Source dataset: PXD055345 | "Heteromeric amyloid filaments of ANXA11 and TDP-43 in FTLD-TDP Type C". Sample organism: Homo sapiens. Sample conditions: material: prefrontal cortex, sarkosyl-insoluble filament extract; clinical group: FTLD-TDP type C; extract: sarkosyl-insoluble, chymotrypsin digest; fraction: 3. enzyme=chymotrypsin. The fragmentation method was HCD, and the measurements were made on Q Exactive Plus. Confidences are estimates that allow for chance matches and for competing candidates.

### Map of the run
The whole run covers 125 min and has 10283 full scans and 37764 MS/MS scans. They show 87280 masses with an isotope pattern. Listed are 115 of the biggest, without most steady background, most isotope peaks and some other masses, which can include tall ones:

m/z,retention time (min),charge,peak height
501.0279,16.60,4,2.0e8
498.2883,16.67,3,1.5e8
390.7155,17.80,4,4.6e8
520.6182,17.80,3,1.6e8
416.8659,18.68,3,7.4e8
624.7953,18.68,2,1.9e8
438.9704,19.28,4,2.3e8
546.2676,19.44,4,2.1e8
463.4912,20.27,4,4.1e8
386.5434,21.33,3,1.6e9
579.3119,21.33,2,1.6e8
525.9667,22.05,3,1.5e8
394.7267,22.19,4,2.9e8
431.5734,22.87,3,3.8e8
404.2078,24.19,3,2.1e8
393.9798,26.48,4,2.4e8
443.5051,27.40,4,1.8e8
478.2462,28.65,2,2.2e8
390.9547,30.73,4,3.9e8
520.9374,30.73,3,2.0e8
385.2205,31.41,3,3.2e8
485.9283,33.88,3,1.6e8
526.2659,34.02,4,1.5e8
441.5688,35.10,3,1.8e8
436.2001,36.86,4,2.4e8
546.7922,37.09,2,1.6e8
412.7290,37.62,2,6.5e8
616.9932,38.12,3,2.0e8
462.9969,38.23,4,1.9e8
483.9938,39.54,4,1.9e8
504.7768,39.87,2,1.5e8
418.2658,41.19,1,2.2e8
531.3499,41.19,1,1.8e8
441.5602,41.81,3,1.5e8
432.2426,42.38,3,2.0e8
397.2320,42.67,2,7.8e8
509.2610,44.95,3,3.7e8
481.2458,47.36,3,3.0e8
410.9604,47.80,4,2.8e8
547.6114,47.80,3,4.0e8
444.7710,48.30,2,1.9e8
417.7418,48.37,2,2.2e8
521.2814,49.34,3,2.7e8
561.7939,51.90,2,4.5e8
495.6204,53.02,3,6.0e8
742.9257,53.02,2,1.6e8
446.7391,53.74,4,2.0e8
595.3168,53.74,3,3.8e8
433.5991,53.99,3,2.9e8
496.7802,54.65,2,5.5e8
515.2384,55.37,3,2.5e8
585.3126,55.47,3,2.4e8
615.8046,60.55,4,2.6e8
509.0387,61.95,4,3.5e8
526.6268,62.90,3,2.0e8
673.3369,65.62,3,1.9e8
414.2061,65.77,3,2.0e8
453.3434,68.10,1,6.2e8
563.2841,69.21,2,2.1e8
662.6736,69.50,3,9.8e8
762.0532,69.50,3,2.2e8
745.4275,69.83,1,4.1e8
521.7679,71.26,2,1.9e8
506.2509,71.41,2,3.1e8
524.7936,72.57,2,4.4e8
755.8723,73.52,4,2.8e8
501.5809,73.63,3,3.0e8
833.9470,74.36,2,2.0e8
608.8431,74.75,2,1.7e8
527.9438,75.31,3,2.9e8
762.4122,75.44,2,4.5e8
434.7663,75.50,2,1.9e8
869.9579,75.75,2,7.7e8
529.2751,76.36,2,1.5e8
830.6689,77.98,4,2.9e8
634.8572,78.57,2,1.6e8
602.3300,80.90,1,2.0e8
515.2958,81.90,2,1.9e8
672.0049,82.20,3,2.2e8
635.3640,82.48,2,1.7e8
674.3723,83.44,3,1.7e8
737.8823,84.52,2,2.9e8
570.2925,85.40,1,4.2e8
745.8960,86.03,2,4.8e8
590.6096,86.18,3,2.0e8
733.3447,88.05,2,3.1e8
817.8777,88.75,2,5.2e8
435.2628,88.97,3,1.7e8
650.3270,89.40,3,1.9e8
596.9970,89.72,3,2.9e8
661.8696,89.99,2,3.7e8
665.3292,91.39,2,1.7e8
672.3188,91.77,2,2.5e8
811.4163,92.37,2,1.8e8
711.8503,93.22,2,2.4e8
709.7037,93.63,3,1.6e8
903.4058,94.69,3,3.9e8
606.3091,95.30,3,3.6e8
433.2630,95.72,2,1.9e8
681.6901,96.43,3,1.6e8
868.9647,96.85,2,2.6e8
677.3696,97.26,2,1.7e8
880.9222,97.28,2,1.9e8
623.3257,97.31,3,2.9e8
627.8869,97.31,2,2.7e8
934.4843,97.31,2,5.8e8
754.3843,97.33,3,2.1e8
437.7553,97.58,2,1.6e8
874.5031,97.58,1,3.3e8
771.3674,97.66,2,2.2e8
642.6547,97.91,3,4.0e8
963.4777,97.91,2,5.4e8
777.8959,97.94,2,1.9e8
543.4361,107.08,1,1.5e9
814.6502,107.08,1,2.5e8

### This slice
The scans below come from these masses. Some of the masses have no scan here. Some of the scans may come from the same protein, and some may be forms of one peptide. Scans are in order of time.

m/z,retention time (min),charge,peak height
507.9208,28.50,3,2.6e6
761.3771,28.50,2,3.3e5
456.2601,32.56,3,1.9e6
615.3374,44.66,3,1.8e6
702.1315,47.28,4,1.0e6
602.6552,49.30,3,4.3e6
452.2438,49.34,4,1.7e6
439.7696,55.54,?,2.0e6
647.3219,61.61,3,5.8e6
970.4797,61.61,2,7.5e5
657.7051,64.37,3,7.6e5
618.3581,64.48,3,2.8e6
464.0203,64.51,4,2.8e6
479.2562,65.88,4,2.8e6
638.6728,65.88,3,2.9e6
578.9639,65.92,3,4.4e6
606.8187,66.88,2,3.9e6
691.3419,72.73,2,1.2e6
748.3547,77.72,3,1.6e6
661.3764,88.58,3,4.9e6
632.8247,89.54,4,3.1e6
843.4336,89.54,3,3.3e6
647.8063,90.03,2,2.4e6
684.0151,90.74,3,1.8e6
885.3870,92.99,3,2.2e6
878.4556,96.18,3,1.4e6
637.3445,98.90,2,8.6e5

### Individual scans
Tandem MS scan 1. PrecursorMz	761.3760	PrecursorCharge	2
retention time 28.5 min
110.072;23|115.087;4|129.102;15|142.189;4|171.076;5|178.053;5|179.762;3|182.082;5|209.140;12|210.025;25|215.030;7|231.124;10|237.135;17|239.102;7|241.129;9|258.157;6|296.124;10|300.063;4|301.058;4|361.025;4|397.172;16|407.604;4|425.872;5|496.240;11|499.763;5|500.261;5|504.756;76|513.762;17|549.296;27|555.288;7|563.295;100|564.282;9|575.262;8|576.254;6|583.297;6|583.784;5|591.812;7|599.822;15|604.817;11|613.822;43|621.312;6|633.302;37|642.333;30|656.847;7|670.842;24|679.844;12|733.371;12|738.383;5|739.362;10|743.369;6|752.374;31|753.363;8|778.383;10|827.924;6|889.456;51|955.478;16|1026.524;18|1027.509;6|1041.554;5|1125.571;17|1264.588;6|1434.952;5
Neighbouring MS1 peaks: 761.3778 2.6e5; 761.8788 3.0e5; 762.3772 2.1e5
Ion assignments: y1 = 182.08, y2 = 239.10, y3 = 296.12, y4 = 397.17, y5 = 496.24, y6 = 633.30, y12 = 1264.59, b2 = 258.16, b5 = 575.26, b8 = 889.46, b9 = 1026.52, b9²⁺ = 513.76, b10 = 1125.57, b10²⁺ = 563.30, b11²⁺ = 613.82, b12²⁺ = 642.33, b13²⁺ = 670.84, b2-NH3 = 241.13, b9-H2O²⁺ = 504.76, b11-H2O²⁺ = 604.82, precursor-H2O²⁺ = 752.37, int. HV-CO = 209.14, int. HV = 237.14, imm(H) = 110.07
Proposed peptides:
1. TRMGESVKHVTGGY [99%]
From: Sorting nexin-30 (SNX30, Q5VWJ9)

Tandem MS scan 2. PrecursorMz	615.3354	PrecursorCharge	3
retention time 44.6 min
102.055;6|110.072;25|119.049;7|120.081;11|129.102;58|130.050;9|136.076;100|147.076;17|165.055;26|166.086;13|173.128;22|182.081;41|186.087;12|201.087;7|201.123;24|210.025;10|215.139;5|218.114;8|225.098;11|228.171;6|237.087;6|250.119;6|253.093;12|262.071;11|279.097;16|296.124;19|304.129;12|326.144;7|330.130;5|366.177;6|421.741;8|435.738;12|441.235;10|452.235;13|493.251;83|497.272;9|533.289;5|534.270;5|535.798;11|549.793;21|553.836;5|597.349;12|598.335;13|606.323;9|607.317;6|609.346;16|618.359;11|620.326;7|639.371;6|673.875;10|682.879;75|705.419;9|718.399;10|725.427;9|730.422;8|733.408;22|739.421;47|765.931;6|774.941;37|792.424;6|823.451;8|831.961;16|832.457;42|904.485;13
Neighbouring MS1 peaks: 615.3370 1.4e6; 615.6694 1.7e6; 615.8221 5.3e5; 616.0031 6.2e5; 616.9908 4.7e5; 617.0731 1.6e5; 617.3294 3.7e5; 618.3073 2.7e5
Ion assignments: y1 = 182.08, y2 = 296.12, b2 = 201.12, b10²⁺ = 553.84, b11²⁺ = 618.36, b12²⁺ = 682.88, b13²⁺ = 739.42, b14²⁺ = 774.94, b15²⁺ = 831.96, y2-NH3 = 279.10, b12-H2O²⁺ = 673.88, b13-H2O²⁺ = 730.42, b14-H2O²⁺ = 765.93, b15-NH3²⁺ = 823.45, a2 = 173.13, int. AN = 186.09, int. AE = 201.09, int. VK = 228.17, int. AEE = 330.13, imm(E) = 102.06, imm(H) = 110.07, imm(Y) = 136.08
Proposed peptides:
1. SLVKKHKDVAEEIANY [90%]
From: Spectrin beta chain, non-erythrocytic 1 (SPTBN1, Q01082)

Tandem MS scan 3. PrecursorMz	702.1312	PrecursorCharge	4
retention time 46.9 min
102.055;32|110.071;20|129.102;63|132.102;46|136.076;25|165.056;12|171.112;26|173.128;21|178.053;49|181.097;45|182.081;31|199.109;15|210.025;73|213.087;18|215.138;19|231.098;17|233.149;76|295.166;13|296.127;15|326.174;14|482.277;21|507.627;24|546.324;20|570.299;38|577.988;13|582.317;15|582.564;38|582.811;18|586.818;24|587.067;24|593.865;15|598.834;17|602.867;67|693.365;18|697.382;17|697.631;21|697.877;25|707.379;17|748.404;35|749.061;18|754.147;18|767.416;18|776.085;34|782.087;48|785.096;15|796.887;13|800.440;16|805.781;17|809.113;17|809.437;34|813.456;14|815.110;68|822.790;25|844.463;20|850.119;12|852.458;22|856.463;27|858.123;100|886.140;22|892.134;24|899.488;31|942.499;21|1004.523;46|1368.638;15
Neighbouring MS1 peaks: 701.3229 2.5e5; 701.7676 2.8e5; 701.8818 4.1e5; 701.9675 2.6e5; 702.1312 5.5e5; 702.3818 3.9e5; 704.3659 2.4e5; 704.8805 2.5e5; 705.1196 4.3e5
Ion assignments: y1 = 132.10, y2 = 233.15, b5 = 570.30, b8²⁺ = 482.28, b9²⁺ = 546.32, b10²⁺ = 602.87, b19³⁺ = 748.40, b20³⁺ = 782.09, b21³⁺ = 815.11, b22³⁺ = 858.12, y2-H2O = 215.14, b10-H2O²⁺ = 593.87, precursor-H2O⁴⁺ = 697.38, imm(E) = 102.06, imm(H) = 110.07, precursor-H2O⁴⁺ isotope = 697.63, precursor-H2O⁴⁺ 2nd isotope = 697.88
Proposed peptides:
1. GRIQDKHKKLPEELGRDQNTVETL with an M+1 precursor [90%]
From: Spectrin beta chain, non-erythrocytic 1 (SPTBN1, Q01082)

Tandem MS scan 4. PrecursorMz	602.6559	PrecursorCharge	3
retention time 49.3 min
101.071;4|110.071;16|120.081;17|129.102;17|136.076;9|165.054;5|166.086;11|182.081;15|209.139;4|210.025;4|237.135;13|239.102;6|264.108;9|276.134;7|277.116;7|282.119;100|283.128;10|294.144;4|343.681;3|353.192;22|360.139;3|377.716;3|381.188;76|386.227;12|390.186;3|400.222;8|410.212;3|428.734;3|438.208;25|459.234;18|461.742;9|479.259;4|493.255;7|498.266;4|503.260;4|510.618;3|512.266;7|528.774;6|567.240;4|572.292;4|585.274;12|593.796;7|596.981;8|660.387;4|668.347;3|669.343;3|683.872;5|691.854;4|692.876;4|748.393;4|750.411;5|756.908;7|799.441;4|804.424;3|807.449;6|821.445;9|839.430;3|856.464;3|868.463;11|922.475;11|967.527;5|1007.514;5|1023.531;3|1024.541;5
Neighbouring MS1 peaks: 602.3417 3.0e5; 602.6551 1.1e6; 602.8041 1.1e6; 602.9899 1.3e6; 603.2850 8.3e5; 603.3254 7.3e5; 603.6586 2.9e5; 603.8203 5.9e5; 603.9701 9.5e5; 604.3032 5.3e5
Ion assignments: y1 = 166.09, y2 = 294.14, y6 = 750.41, y7 = 821.45, y9 = 1007.51, y15²⁺ = 839.43, b6²⁺ = 343.68, b7 = 799.44, b7²⁺ = 400.22, b8 = 856.46, b8²⁺ = 428.73, b9²⁺ = 493.26, b10²⁺ = 528.77, b11²⁺ = 572.29, b13²⁺ = 692.88, b14²⁺ = 756.91, y2-H2O = 276.13, y2-NH3 = 277.12, y7-NH3 = 804.42, b6-H2O = 668.35, b13-H2O²⁺ = 683.87, b14-NH3²⁺ = 748.39, precursor-NH3³⁺ = 596.98, imm(Q) = 101.07, imm(F) = 120.08
Proposed peptides:
1. KNREASLGEASKLQQF [99%]
From: Spectrin beta chain, non-erythrocytic 1 (SPTBN1, Q01082)

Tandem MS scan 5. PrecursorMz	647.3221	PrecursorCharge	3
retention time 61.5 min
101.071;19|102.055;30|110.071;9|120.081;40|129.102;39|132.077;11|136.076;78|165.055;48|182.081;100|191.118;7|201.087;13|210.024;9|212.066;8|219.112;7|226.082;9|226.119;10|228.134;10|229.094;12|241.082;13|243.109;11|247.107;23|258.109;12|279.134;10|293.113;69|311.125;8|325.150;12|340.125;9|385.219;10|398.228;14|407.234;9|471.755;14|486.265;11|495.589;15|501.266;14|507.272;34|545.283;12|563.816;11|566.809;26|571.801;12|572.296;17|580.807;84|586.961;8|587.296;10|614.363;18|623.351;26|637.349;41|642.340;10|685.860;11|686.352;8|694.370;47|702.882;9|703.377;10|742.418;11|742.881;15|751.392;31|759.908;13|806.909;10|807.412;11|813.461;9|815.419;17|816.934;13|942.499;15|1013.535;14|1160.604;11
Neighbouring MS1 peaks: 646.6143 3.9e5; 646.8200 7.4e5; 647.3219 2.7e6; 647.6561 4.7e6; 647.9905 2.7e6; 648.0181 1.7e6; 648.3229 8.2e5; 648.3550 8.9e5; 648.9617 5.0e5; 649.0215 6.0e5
Ion assignments: y1 = 182.08, y2 = 311.13, b3 = 385.22, b4 = 486.27, b5 = 614.36, b6 = 742.42, b7 = 813.46, b7²⁺ = 407.23, b8 = 942.50, b8²⁺ = 471.76, b9 = 1013.54, b9²⁺ = 507.27, b10 = 1160.60, b10²⁺ = 580.81, b11²⁺ = 637.35, b12²⁺ = 694.37, b13²⁺ = 751.39, b14²⁺ = 815.42, y2-H2O = 293.11, b7-H2O²⁺ = 398.23, b10-H2O²⁺ = 571.80, b10-NH3²⁺ = 572.30, b12-NH3²⁺ = 685.86, b13-NH3²⁺ = 742.88, b14-NH3²⁺ = 806.91, int. AF-CO = 191.12, int. AE = 201.09, int. AF = 219.11, int. LN = 228.13, int. NN = 229.09, int. NQ = 243.11, int. QE = 258.11, imm(Q) = 101.07, imm(E) = 102.06, imm(F) = 120.08, imm(Y) = 136.08, b14-NH3²⁺ isotope = 807.41
Proposed peptides:
1. LRDTKQAEAFLNNQEY [99%]
From: Spectrin beta chain, non-erythrocytic 1 (SPTBN1, Q01082)

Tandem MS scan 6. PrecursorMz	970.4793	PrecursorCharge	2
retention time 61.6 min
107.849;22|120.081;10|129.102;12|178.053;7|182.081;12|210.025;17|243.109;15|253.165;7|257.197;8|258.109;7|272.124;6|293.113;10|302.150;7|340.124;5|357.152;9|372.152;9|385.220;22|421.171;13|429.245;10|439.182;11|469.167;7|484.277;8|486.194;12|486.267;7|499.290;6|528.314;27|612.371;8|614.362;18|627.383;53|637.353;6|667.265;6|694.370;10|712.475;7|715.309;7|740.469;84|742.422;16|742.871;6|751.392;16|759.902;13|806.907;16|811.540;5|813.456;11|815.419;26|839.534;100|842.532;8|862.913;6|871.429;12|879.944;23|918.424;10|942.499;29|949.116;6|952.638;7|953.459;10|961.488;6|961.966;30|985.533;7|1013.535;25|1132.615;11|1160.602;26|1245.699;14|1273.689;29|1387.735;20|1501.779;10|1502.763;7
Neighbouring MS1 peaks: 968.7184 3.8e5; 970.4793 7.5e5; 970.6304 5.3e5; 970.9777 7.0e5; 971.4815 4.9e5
Same neutral mass as scan 5, in a different charge state and at about the same time. Recurring here: that scan's b8, b9, b10, b11²⁺, b12²⁺, b13²⁺, b14²⁺ and y1.
Ion assignments: y1 = 182.08, y3 = 439.18, y5 = 667.27, b3 = 385.22, b4 = 486.27, b5 = 614.36, b6 = 742.42, b7 = 813.46, b8 = 942.50, b9 = 1013.54, b10 = 1160.60, b11 = 1273.69, b11²⁺ = 637.35, b12 = 1387.74, b12²⁺ = 694.37, b13 = 1501.78, b13²⁺ = 751.39, b14²⁺ = 815.42, b15²⁺ = 879.94, y2-H2O = 293.11, y3-H2O = 421.17, b2-NH3 = 253.17, b13-NH3²⁺ = 742.87, b14-NH3²⁺ = 806.91, b15-NH3²⁺ = 871.43, a10 = 1132.62, a11 = 1245.70, precursor-NH3²⁺ = 961.97, int. NQ = 243.11, int. QE = 258.11, int. AEA = 272.12, int. NNQ = 357.15, int. NQE = 372.15, int. TKQA = 429.25, int. NNQE = 486.19, imm(F) = 120.08
Proposed peptides:
1. LRDTKQAEAFLNNQEY [99%]
From: Spectrin beta chain, non-erythrocytic 1 (SPTBN1, Q01082)

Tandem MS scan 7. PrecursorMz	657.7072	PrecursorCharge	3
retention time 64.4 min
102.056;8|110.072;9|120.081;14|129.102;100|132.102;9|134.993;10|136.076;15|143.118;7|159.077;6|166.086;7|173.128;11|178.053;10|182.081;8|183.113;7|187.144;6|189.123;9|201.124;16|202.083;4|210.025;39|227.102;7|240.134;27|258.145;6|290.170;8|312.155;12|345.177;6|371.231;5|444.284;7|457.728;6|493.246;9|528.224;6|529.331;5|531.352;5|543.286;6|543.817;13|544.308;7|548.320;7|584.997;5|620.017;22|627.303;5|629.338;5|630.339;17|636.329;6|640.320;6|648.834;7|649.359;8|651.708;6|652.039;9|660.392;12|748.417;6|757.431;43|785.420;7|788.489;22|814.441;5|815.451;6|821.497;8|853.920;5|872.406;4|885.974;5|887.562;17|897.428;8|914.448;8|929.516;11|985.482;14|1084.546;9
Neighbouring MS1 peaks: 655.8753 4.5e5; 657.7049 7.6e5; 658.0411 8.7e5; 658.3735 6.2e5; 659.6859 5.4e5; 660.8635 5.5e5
Ion assignments: y1 = 132.10, y2 = 189.12, y3 = 290.17, y5 = 531.35, y6 = 660.39, y7 = 788.49, y8 = 887.56, y8²⁺ = 444.28, y10²⁺ = 529.33, y14²⁺ = 757.43, y17²⁺ = 929.52, b2 = 201.12, b8 = 914.45, b8²⁺ = 457.73, b9 = 985.48, b9²⁺ = 493.25, b10 = 1084.55, y14-H2O²⁺ = 748.42, b2-H2O = 183.11, b3-H2O = 312.16, b8-NH3 = 897.43, a2 = 173.13, precursor-H2O³⁺ = 651.71, precursor-NH3³⁺ = 652.04, int. SEK = 345.18, int. EKL = 371.23, int. PETEAV = 627.30, imm(E) = 102.06
Proposed peptides:
1. ISEKPETEAVVKEKLTGL [99%]
From: Spectrin beta chain, non-erythrocytic 1 (SPTBN1, Q01082)

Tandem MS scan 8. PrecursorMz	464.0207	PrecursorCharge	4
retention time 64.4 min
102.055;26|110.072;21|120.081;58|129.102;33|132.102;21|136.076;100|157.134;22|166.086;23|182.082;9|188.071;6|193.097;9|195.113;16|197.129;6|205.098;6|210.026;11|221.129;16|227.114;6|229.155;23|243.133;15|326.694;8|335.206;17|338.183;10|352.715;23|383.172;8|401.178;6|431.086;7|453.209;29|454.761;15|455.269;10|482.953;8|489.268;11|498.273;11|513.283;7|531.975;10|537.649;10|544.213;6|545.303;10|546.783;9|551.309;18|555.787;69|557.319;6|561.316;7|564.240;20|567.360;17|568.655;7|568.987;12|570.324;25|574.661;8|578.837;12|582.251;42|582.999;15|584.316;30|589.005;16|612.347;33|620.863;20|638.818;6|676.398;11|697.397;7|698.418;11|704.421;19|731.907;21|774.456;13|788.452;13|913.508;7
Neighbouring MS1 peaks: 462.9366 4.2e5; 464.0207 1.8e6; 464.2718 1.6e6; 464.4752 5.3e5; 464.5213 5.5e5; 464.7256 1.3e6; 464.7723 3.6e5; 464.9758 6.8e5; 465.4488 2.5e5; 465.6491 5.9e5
Ion assignments: y1 = 132.10, y9²⁺ = 578.84, b4 = 455.27, b5 = 584.32, b6 = 697.40, b10²⁺ = 612.35, b11²⁺ = 676.40, b13³⁺ = 531.98, b14³⁺ = 574.66, y2-NH3 = 243.13, y9-NH3²⁺ = 570.32, b13-H2O²⁺ = 788.45, a2 = 157.13, imm(E) = 102.06
Proposed peptides:
1. ALRNELIRQEKLEQL [99%]
From: Spectrin beta chain, non-erythrocytic 1 (SPTBN1, Q01082) (or a close relative)

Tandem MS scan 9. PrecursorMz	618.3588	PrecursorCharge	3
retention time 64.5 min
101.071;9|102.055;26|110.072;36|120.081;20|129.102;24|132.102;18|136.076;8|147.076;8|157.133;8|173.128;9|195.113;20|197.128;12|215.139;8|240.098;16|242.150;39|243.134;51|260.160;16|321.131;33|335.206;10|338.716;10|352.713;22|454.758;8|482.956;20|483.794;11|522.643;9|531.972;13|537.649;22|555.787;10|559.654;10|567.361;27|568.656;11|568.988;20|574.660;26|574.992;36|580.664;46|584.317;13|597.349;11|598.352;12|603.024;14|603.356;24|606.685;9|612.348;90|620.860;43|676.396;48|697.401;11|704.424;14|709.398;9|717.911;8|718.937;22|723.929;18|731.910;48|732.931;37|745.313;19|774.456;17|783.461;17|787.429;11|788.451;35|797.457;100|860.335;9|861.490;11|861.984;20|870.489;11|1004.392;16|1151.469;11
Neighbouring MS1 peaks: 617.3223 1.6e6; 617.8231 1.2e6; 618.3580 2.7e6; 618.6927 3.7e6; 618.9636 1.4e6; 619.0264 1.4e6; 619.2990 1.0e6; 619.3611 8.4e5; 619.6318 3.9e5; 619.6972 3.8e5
The same neutral mass as scan 8, at another charge and at about the same time. Shared peaks include scan 8's b5, b6, b10²⁺, b11²⁺ and y1.
Ion assignments: y1 = 132.10, y2 = 260.16, b5 = 584.32, b6 = 697.40, b8²⁺ = 483.79, b10²⁺ = 612.35, b11²⁺ = 676.40, b12²⁺ = 732.93, b13²⁺ = 797.46, b14²⁺ = 861.49, y2-H2O = 242.15, y2-NH3 = 243.13, b12-H2O²⁺ = 723.93, b13-H2O²⁺ = 788.45, a2 = 157.13, imm(Q) = 101.07, imm(E) = 102.06, b14²⁺ isotope = 861.98
Proposed peptides:
1. ALRNELIRQEKLEQL [99%]
From: Spectrin beta chain, non-erythrocytic 1 (SPTBN1, Q01082) (or a close relative)

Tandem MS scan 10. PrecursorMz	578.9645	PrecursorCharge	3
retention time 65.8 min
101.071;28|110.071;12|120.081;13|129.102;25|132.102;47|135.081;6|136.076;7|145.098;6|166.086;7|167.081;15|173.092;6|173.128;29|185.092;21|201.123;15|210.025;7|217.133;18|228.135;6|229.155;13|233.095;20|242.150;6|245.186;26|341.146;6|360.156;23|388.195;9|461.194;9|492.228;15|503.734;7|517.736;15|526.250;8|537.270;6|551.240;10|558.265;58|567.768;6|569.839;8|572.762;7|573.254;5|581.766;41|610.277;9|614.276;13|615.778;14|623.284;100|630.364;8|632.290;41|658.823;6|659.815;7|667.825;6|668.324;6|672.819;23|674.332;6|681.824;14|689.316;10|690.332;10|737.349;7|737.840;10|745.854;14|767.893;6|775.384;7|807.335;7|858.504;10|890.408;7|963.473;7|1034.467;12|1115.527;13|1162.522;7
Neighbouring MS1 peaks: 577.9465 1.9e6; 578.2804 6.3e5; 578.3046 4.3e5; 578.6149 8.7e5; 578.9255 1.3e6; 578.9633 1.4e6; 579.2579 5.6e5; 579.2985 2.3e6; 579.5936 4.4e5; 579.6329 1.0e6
Ion assignments: y1 = 132.10, y2 = 245.19, b2 = 173.09, b8 = 807.34, b9²⁺ = 461.19, b10 = 1034.47, b10²⁺ = 517.74, b11 = 1162.52, b11²⁺ = 581.77, b12²⁺ = 632.29, b13²⁺ = 681.82, b14²⁺ = 745.85, b11-H2O²⁺ = 572.76, b11-NH3²⁺ = 573.25, b12-H2O²⁺ = 623.28, b13-H2O²⁺ = 672.82, a2 = 145.10, int. TV-CO = 173.13, int. TV = 201.12, int. NL = 228.14, int. LQ = 242.15, imm(Q) = 101.07, imm(H) = 110.07
Proposed peptides:
1. ATSTDHGHNLQTVQLL [99%]
From: Spectrin beta chain, non-erythrocytic 1 (SPTBN1, Q01082)

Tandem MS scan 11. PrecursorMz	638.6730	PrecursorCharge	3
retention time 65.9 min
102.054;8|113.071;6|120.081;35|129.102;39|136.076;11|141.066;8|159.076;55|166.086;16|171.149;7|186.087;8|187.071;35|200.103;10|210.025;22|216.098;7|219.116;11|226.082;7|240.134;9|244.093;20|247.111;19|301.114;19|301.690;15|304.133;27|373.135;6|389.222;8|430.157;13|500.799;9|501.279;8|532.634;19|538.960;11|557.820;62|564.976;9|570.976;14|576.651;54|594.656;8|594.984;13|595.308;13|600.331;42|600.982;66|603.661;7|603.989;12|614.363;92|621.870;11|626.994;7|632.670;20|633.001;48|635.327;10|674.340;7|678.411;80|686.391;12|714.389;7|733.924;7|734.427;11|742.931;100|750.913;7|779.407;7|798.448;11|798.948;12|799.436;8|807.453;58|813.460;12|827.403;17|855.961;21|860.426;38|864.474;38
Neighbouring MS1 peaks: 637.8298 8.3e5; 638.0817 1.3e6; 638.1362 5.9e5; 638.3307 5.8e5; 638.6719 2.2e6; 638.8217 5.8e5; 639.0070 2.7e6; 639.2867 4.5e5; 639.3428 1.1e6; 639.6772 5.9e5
Ion assignments: y5²⁺ = 301.69, y9²⁺ = 500.80, y10²⁺ = 557.82, y11²⁺ = 614.36, y12²⁺ = 678.41, y13²⁺ = 742.93, y14²⁺ = 807.45, y15²⁺ = 864.47, y15³⁺ = 576.65, y16³⁺ = 600.33, b2 = 187.07, b3 = 301.11, b4 = 430.16, y6-NH3 = 714.39, y7-NH3 = 813.46, y13-H2O²⁺ = 733.92, y14-H2O²⁺ = 798.45, y15-NH3²⁺ = 855.96, a2 = 159.08, precursor-H2O³⁺ = 632.67, precursor-NH3³⁺ = 633.00, int. AN = 186.09, int. NE-CO = 216.10, int. NE-H2O = 226.08, int. NE = 244.09, int. NEE = 373.14, imm(E) = 102.05, y13-H2O²⁺ isotope = 734.43, y14-H2O²⁺ isotope = 798.95
Proposed peptides:
1. DANEEKINAVVETGRRL [99%]
From: Spectrin beta chain, non-erythrocytic 1 (SPTBN1, Q01082)

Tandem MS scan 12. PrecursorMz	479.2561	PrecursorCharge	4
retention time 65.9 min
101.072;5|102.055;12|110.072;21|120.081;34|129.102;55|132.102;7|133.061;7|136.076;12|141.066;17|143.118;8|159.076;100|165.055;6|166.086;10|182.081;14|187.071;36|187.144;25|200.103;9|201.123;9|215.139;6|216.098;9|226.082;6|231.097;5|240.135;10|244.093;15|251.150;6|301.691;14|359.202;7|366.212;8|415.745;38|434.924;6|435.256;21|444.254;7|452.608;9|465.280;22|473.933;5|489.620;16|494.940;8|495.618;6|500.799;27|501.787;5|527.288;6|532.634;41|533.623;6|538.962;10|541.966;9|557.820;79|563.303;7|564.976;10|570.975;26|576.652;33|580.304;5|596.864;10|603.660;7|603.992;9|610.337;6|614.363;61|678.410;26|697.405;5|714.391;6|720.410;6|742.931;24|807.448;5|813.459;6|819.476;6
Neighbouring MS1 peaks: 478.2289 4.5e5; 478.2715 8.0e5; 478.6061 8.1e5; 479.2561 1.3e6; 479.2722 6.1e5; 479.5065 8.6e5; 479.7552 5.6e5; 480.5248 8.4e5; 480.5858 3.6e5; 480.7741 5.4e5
The same neutral mass as scan 11, at another charge and at about the same time. The peaks in common include scan 11's y5²⁺, y9²⁺, y10²⁺, y11²⁺, y12²⁺, y13²⁺, y14²⁺ and y15³⁺.
Ion assignments: y1 = 132.10, y5²⁺ = 301.69, y6²⁺ = 366.21, y7²⁺ = 415.75, y8²⁺ = 465.28, y9²⁺ = 500.80, y10²⁺ = 557.82, y11²⁺ = 614.36, y12²⁺ = 678.41, y12³⁺ = 452.61, y13²⁺ = 742.93, y13³⁺ = 495.62, y14²⁺ = 807.45, y15³⁺ = 576.65, b2 = 187.07, y6-NH3 = 714.39, y7-NH3 = 813.46, a2 = 159.08, int. NE-CO = 216.10, int. NE-H2O = 226.08, int. ET = 231.10, int. NE = 244.09, imm(E) = 102.06
Proposed peptides:
1. DANEEKINAVVETGRRL [99%]
From: Spectrin beta chain, non-erythrocytic 1 (SPTBN1, Q01082)

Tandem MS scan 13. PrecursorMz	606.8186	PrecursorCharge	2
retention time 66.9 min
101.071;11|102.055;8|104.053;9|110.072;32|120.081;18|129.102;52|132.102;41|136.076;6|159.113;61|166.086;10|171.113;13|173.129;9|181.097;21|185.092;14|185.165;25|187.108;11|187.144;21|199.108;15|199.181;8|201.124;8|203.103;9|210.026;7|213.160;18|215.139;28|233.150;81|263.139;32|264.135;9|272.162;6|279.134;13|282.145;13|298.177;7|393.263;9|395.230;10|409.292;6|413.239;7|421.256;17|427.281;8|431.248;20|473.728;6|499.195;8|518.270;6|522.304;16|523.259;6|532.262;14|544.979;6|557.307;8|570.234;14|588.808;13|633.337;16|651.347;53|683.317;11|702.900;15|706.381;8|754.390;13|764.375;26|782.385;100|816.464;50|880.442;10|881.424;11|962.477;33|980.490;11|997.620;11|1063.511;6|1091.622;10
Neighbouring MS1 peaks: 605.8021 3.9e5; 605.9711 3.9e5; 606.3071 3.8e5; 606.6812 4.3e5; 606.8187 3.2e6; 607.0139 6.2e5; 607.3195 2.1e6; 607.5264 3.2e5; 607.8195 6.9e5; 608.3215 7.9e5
Ion assignments: y1 = 132.10, y2 = 233.15, y4 = 431.25, b2 = 213.16, b4 = 421.26, b5 = 522.30, b6 = 651.35, b7 = 782.39, b9 = 980.49, y2-H2O = 215.14, y4-H2O = 413.24, b6-H2O = 633.34, b7-H2O = 764.38, b9-H2O = 962.48, b10-H2O²⁺ = 532.26, a2 = 185.17, a4 = 393.26, a7 = 754.39, int. PT-CO = 171.11, int. PT-H2O = 181.10, int. TT-H2O = 185.09, int. PT = 199.11, int. TT = 203.10, int. HTEM = 499.20, imm(E) = 102.06, imm(M) = 104.05, imm(H) = 110.07
Proposed peptides:
1. VLAHTEMPTTL [99%]
From: Spectrin beta chain, non-erythrocytic 1 (SPTBN1, Q01082)

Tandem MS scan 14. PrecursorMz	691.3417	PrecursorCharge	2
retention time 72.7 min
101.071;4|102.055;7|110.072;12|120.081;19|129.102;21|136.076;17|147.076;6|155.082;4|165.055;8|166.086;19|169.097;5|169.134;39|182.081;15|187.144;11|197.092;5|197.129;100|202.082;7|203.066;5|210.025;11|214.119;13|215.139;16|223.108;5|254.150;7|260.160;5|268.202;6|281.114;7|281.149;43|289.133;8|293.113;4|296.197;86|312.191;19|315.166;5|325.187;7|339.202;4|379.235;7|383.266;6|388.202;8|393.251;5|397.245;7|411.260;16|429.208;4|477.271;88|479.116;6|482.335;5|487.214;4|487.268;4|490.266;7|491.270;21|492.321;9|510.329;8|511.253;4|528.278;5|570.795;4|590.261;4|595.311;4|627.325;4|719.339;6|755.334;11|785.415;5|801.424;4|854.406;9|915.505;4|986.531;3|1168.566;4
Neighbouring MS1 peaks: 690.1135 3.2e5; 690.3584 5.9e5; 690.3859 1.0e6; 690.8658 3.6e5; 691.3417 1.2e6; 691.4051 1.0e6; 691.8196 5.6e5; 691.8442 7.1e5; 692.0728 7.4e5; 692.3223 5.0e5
Ion assignments: y1 = 166.09, y2 = 281.11, y5 = 595.31, y6 = 755.33, y7 = 854.41, y10 = 1168.57, b2 = 214.12, b5 = 528.28, b2-NH3 = 197.09, b5-NH3 = 511.25, imm(F) = 120.08
Proposed peptides:
1. VNSNLVC[+57.0215]KVSDF [90%]
From: Ephrin type-A receptor 4 (EPHA4, P54764) (or a close relative)

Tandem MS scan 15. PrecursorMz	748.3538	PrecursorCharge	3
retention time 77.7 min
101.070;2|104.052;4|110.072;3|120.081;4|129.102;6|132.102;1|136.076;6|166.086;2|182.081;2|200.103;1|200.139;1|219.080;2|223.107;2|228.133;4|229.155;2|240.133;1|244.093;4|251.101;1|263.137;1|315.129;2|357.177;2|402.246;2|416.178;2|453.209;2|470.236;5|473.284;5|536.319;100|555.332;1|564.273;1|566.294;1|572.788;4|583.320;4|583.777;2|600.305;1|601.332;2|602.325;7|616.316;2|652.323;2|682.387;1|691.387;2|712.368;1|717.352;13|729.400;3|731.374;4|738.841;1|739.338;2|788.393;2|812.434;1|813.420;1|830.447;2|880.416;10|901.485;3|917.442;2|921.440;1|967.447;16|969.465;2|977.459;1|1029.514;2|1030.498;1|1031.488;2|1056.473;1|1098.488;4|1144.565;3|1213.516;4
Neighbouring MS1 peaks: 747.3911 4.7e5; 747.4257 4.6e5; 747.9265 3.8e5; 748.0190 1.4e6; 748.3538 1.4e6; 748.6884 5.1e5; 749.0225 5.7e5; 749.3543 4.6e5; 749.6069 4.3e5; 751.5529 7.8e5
Ion assignments: y1 = 132.10, y3 = 402.25, y4 = 473.28, y5 = 602.33, y6 = 717.35, y7 = 880.42, y8 = 967.45, y9 = 1098.49, y10 = 1213.52, b2 = 228.13, b3 = 357.18, b5 = 616.32, b6 = 729.40, b7 = 830.45, b8 = 901.49, b10 = 1144.57, b10²⁺ = 572.79, y18-NH3²⁺ = 1056.47, b6-NH3 = 712.37, b7-H2O = 812.43, b7-NH3 = 813.42, b10-NH3²⁺ = 564.27, a2 = 200.14, int. AQD = 315.13, int. TAQD = 416.18, imm(Q) = 101.07, imm(M) = 104.05, imm(Y) = 136.08
Proposed peptides:
1. INEKMLTAQDMSYDEARNL with an M+1 precursor [99%]
From: Spectrin beta chain, non-erythrocytic 1 (SPTBN1, Q01082)

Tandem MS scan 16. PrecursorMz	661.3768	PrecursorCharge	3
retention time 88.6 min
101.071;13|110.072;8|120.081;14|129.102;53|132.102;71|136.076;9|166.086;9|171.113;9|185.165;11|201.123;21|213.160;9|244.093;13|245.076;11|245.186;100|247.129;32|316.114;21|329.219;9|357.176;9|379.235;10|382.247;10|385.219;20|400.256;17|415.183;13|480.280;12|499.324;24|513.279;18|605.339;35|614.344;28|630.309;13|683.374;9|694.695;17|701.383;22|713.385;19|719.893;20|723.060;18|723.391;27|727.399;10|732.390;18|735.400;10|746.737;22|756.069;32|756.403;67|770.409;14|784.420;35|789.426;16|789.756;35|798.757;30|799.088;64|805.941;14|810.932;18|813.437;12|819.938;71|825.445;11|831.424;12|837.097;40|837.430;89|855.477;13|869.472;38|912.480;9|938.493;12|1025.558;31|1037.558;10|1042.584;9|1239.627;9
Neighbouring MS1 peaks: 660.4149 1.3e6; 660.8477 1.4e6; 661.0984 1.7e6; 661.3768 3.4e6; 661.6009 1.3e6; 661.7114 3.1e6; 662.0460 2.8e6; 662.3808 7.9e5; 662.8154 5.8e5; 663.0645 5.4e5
Ion assignments: y1 = 132.10, y2 = 245.19, b2 = 201.12, b3 = 329.22, b4 = 400.26, b5 = 499.32, b7 = 701.38, b9 = 912.48, b10 = 1025.56, b14²⁺ = 719.89, b15²⁺ = 784.42, b16²⁺ = 819.94, b17²⁺ = 869.47, b4-H2O = 382.25, b7-H2O = 683.37, b16-H2O²⁺ = 810.93, int. DEA = 316.11, int. AVDE = 415.18
Proposed peptides:
1. LSKAVDSPNIKAVDEAVIL [99%]
From: ATP-dependent RNA helicase DHX30 (DHX30, Q7L2E3)

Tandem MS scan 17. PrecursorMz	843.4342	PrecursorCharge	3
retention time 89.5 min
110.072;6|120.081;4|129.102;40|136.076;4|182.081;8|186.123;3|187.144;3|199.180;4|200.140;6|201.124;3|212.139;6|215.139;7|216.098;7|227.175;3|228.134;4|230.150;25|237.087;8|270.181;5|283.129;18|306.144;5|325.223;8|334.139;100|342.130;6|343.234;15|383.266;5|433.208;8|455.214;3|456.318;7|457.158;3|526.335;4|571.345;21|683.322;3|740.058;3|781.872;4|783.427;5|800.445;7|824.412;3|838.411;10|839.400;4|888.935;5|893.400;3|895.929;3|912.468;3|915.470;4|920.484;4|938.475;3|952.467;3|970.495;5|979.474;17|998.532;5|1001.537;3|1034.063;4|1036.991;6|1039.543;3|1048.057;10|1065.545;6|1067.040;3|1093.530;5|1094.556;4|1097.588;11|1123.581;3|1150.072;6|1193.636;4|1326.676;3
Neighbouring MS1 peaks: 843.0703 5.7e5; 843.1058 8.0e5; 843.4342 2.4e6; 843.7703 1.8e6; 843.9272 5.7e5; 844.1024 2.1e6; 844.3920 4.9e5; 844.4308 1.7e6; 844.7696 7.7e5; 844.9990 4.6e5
Ion assignments: y1 = 182.08, y2 = 283.13, y9 = 1065.55, y17²⁺ = 979.47, y18²⁺ = 1036.99, y19²⁺ = 1093.53, y20²⁺ = 1150.07, b2 = 230.15, b3 = 343.23, b4 = 456.32, b5 = 571.35, b8 = 912.47, b12 = 1326.68, b15²⁺ = 838.41, b19²⁺ = 1067.04, b20²⁺ = 1123.58, b2-H2O = 212.14, b3-H2O = 325.22, b11-H2O = 1193.64, int. DPE = 342.13, int. LDPE = 455.21, int. DPED = 457.16, imm(H) = 110.07, imm(Y) = 136.08
Proposed peptides:
1. TKLLDPEDISVDHPDEKSIITY [99%]
From: Spectrin beta chain, non-erythrocytic 1 (SPTBN1, Q01082)

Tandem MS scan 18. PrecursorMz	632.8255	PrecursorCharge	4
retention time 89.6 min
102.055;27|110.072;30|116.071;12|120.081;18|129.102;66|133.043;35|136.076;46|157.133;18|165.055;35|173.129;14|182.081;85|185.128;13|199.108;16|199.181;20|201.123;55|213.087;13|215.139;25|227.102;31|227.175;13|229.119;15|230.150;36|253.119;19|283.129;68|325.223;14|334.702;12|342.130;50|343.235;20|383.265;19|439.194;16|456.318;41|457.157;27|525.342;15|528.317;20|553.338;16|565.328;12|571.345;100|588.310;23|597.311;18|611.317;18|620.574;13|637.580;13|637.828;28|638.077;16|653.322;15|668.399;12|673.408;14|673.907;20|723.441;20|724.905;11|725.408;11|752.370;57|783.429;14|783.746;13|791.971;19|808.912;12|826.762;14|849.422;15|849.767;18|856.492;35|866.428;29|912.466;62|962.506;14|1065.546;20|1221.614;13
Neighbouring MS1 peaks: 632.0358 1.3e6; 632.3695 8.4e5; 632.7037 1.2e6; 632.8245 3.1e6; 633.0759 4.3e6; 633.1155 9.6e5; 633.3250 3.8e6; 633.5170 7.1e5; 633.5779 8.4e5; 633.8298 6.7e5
Same neutral mass as scan 17, in a different charge state and at about the same time. Recurring here: scan 17's b2, b3, b4, b5, b8, y1, y2 and y9.
Ion assignments: y1 = 182.08, y2 = 283.13, y9 = 1065.55, y13²⁺ = 752.37, y14²⁺ = 808.91, y15²⁺ = 866.43, y17³⁺ = 653.32, b2 = 230.15, b3 = 343.24, b4 = 456.32, b5 = 571.35, b6 = 668.40, b6²⁺ = 334.70, b8 = 912.47, b3-H2O = 325.22, b5-H2O = 553.34, int. IS-CO = 173.13, int. PE-CO = 199.11, int. LL-CO = 199.18, int. IS = 201.12, int. DP = 213.09, int. IT = 215.14, int. PE = 227.10, int. LL = 227.18, int. LD = 229.12, int. DPE = 342.13, int. SVDH = 439.19, int. DPED = 457.16, imm(E) = 102.06, imm(H) = 110.07, imm(Y) = 136.08
Proposed peptides:
1. TKLLDPEDISVDHPDEKSIITY [99%]
From: Spectrin beta chain, non-erythrocytic 1 (SPTBN1, Q01082)

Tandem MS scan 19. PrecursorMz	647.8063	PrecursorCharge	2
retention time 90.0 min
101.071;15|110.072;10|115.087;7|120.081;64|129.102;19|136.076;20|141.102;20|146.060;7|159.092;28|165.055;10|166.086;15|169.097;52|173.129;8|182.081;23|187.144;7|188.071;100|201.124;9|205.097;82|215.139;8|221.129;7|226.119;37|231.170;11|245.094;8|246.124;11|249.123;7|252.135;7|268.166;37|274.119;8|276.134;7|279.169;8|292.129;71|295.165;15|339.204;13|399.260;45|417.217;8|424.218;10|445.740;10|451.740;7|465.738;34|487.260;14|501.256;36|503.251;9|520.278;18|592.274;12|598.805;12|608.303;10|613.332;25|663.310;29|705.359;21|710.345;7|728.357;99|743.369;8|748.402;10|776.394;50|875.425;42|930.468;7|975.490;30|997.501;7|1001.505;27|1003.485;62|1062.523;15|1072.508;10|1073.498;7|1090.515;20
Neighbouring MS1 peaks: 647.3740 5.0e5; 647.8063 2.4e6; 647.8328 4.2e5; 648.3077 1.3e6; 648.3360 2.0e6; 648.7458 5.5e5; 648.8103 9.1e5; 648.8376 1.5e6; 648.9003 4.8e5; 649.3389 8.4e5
Ion assignments: y1 = 205.10, y2 = 292.13, b5 = 613.33, b6 = 728.36, b7 = 875.43, b8 = 1003.49, b9 = 1090.52, y2-H2O = 274.12, b6-H2O = 710.35, b9-H2O = 1072.51, b9-NH3 = 1073.50, a8 = 975.49, a9 = 1062.52, imm(Q) = 101.07, imm(F) = 120.08, imm(W) = 159.09
Proposed peptides:
1. LRDLDDFQSW [98%]
From: Spectrin beta chain, non-erythrocytic 1 (SPTBN1, Q01082)
Probably co-isolated: APEDIHIPQIY/2 at m/z 648.34, with b2 = 169.10, y1 = 182.08, y2 = 295.17, y4 = 520.28, b6 = 663.31, b7 = 776.39, b9 = 1001.51

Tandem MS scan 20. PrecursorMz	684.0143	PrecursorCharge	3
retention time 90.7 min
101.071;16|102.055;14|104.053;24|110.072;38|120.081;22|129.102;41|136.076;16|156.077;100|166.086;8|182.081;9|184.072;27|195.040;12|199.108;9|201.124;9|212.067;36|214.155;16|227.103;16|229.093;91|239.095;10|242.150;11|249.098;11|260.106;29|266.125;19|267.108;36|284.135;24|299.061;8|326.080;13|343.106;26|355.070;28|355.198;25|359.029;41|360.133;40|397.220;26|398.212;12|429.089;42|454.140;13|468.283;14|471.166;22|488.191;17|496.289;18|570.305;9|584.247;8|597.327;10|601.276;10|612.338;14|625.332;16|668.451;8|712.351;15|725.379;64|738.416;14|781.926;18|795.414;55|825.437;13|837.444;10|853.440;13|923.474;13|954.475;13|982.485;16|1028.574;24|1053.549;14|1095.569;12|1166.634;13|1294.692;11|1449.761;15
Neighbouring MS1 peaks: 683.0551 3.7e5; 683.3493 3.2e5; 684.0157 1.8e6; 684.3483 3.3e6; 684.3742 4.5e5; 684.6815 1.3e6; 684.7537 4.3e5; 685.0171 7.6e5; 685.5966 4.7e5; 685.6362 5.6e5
Ion assignments: y1 = 156.08, y2 = 284.14, y3 = 397.22, y4 = 496.29, y5 = 625.33, y6 = 738.42, y7 = 853.44, y8 = 982.49, y9 = 1095.57, y10²⁺ = 612.34, y12 = 1449.76, y12²⁺ = 725.38, y13²⁺ = 781.93, b2 = 229.09, b3 = 360.13, b4 = 488.19, b5 = 601.28, y2-H2O = 266.13, y2-NH3 = 267.11, y14-NH3²⁺ = 837.44, b2-NH3 = 212.07, b3-NH3 = 343.11, b4-NH3 = 471.17, b5-NH3 = 584.25, int. PE-CO = 199.11, int. QI-CO = 214.16, int. PE = 227.10, int. QI = 242.15, int. MQ = 260.11, int. PEK = 355.20, int. IPEK = 468.28, int. PEKLE = 597.33, int. PEKLED = 712.35, imm(Q) = 101.07, imm(E) = 102.06, imm(M) = 104.05, imm(H) = 110.07
Proposed peptides:
1. NNMQIPEKLEDLEVIQH [99%]
From: Spectrin beta chain, non-erythrocytic 1 (SPTBN1, Q01082)

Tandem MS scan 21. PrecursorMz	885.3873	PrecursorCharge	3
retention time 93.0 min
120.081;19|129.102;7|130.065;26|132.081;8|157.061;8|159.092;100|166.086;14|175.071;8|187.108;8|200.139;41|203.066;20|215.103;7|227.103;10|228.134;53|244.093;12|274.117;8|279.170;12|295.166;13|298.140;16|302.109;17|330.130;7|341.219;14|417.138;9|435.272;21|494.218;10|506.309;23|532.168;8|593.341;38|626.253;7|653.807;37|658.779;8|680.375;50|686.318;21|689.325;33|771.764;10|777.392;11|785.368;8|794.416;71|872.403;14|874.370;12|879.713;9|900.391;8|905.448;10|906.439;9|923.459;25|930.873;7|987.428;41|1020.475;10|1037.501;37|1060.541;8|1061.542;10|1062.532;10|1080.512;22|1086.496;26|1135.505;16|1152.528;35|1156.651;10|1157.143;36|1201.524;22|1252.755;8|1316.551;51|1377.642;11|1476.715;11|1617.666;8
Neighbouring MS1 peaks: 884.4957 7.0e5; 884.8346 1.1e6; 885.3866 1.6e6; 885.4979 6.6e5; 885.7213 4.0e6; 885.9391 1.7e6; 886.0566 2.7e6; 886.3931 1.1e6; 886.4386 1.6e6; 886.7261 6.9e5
Ion assignments: y1 = 166.09, y2 = 279.17, y3 = 435.27, y4 = 506.31, y5 = 593.34, y6 = 680.38, y7 = 794.42, y8 = 923.46, y9 = 1037.50, y10 = 1152.53, b2 = 203.07, b6 = 686.32, b7 = 872.40, b8 = 987.43, b8²⁺ = 494.22, b9 = 1086.50, b10 = 1201.52, b11 = 1316.55, b11²⁺ = 658.78, b13 = 1617.67, b15²⁺ = 930.87, y7-NH3 = 777.39, y8-H2O = 905.45, y8-NH3 = 906.44, y9-NH3 = 1020.48, y10-NH3 = 1135.51, a2 = 175.07, precursor-NH3³⁺ = 879.71, int. DV-CO = 187.11, int. DV = 215.10, int. NE = 244.09, int. DVD = 330.13, int. DDW = 417.14, int. DDWD = 532.17, imm(F) = 120.08, imm(W) = 159.09
Proposed peptides:
1. SDVNNRWDVDDWDNENSSARLF [99%]
From: Spectrin beta chain, non-erythrocytic 1 (SPTBN1, Q01082)

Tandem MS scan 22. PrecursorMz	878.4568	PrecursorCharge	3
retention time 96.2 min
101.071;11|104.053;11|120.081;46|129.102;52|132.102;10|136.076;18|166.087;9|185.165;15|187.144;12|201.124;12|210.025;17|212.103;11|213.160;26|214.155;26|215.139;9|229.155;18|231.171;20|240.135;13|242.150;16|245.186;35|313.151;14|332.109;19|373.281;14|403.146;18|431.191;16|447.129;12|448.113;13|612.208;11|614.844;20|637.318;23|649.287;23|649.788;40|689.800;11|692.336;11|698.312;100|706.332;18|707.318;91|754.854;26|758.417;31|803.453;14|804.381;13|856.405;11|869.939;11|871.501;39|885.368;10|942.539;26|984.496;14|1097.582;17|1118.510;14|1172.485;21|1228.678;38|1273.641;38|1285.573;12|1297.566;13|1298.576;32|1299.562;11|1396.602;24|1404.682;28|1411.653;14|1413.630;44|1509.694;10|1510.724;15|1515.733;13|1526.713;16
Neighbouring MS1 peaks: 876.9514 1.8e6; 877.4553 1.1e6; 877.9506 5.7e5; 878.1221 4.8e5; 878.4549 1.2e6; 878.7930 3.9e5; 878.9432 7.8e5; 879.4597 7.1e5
Ion assignments: y1 = 132.10, y2 = 245.19, y3 = 373.28, y3²⁺ = 187.14, y7 = 803.45, y11 = 1228.68, y11²⁺ = 614.84, b2 = 201.12, b7 = 758.42, b8 = 871.50, b9 = 942.54, b12 = 1273.64, b12²⁺ = 637.32, b13 = 1404.68, int. PNT = 313.15, int. SED = 332.11, int. ASED = 403.15, imm(Q) = 101.07, imm(M) = 104.05
Proposed peptides:
1. LSRTQTAIASEDMPNTLTEAEKLL with an M+1 precursor [90%]
From: Spectrin beta chain, non-erythrocytic 1 (SPTBN1, Q01082)

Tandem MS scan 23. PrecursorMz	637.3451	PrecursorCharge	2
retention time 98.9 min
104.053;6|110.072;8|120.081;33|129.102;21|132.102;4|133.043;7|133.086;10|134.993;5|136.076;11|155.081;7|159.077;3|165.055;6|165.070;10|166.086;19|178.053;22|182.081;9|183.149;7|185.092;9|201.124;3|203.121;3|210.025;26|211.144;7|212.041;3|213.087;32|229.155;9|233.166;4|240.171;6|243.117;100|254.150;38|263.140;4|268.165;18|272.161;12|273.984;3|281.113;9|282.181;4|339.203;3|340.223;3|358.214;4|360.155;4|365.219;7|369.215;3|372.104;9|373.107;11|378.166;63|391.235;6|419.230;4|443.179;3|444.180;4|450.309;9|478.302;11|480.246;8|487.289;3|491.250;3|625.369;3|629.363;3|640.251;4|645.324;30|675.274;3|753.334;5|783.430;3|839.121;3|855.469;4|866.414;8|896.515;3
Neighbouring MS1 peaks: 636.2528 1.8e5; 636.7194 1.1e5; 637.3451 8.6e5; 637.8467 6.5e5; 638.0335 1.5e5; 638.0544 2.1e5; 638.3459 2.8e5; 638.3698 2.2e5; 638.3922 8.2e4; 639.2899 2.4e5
Ion assignments: y1 = 166.09, y2 = 281.11, y3 = 378.17, y4 = 491.25, y6 = 645.32, y8 = 855.47, b2 = 159.08, b3 = 272.16, b4 = 419.23, b6 = 629.36, y3-H2O = 360.16, b3-H2O = 254.15, a4 = 391.24, int. LPG = 268.17, int. LFP = 358.21, int. PLPG = 365.22, int. PLPGL = 478.30, int. PGLPD = 480.25, imm(F) = 120.08
Proposed peptides:
1. ASLFPLPGLPDF [99%]
From: Serine hydroxymethyltransferase, cytosolic (SHMT1, P34896)

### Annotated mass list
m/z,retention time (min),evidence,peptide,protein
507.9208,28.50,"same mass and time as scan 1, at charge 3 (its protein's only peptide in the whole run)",TRMGESVKHVTGGY,SNX30 (rests on one peptide)
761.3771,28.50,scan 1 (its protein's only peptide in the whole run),TRMGESVKHVTGGY,SNX30 (rests on one peptide)
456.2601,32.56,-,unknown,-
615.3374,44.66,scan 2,SLVKKHKDVAEEIANY,SPTBN1
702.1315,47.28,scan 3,GRIQDKHKKLPEELGRDQNTVETL with an M+1 precursor,SPTBN1
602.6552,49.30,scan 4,KNREASLGEASKLQQF,SPTBN1
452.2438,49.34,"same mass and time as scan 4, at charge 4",KNREASLGEASKLQQF,SPTBN1
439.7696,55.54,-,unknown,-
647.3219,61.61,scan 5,LRDTKQAEAFLNNQEY,SPTBN1
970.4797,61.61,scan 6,LRDTKQAEAFLNNQEY,SPTBN1
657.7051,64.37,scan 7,ISEKPETEAVVKEKLTGL,SPTBN1
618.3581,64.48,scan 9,ALRNELIRQEKLEQL,SPTBN1 (or a close relative)
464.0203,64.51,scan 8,ALRNELIRQEKLEQL,SPTBN1 (or a close relative)
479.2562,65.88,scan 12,DANEEKINAVVETGRRL,SPTBN1
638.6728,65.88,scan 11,DANEEKINAVVETGRRL,SPTBN1
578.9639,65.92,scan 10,ATSTDHGHNLQTVQLL,SPTBN1
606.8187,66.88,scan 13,VLAHTEMPTTL,SPTBN1
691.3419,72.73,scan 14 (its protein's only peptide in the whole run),VNSNLVC[+57.0215]KVSDF,EPHA4 (or a close relative) (rests on one peptide)
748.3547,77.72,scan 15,INEKMLTAQDMSYDEARNL with an M+1 precursor,SPTBN1
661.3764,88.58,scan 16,LSKAVDSPNIKAVDEAVIL,DHX30
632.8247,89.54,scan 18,TKLLDPEDISVDHPDEKSIITY,SPTBN1
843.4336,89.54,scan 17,TKLLDPEDISVDHPDEKSIITY,SPTBN1
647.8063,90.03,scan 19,LRDLDDFQSW,SPTBN1
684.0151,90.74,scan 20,NNMQIPEKLEDLEVIQH,SPTBN1
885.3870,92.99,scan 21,SDVNNRWDVDDWDNENSSARLF,SPTBN1
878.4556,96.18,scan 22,LSRTQTAIASEDMPNTLTEAEKLL with an M+1 precursor,SPTBN1
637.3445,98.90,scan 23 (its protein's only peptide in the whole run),ASLFPLPGLPDF,SHMT1 (rests on one peptide)

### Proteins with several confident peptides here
- Scans 2, 3, 4, 5, 6, 7, 8, 9, 10, 11, 12, 13, 15, 17, 18, 19, 20, 21 and 22: 15 peptides of Spectrin beta chain, non-erythrocytic 1 (SPTBN1, Q01082). These scans cover residues 19-40, 248-269, 409-423, 781-796, 873-889, 1052-1101, 1175-1201, 1219-1235, 1291-1309, 1341-1358, 1508-1523 and 1819-1842 of its 2364 residues. 1 of the peptides could also come from a close relative.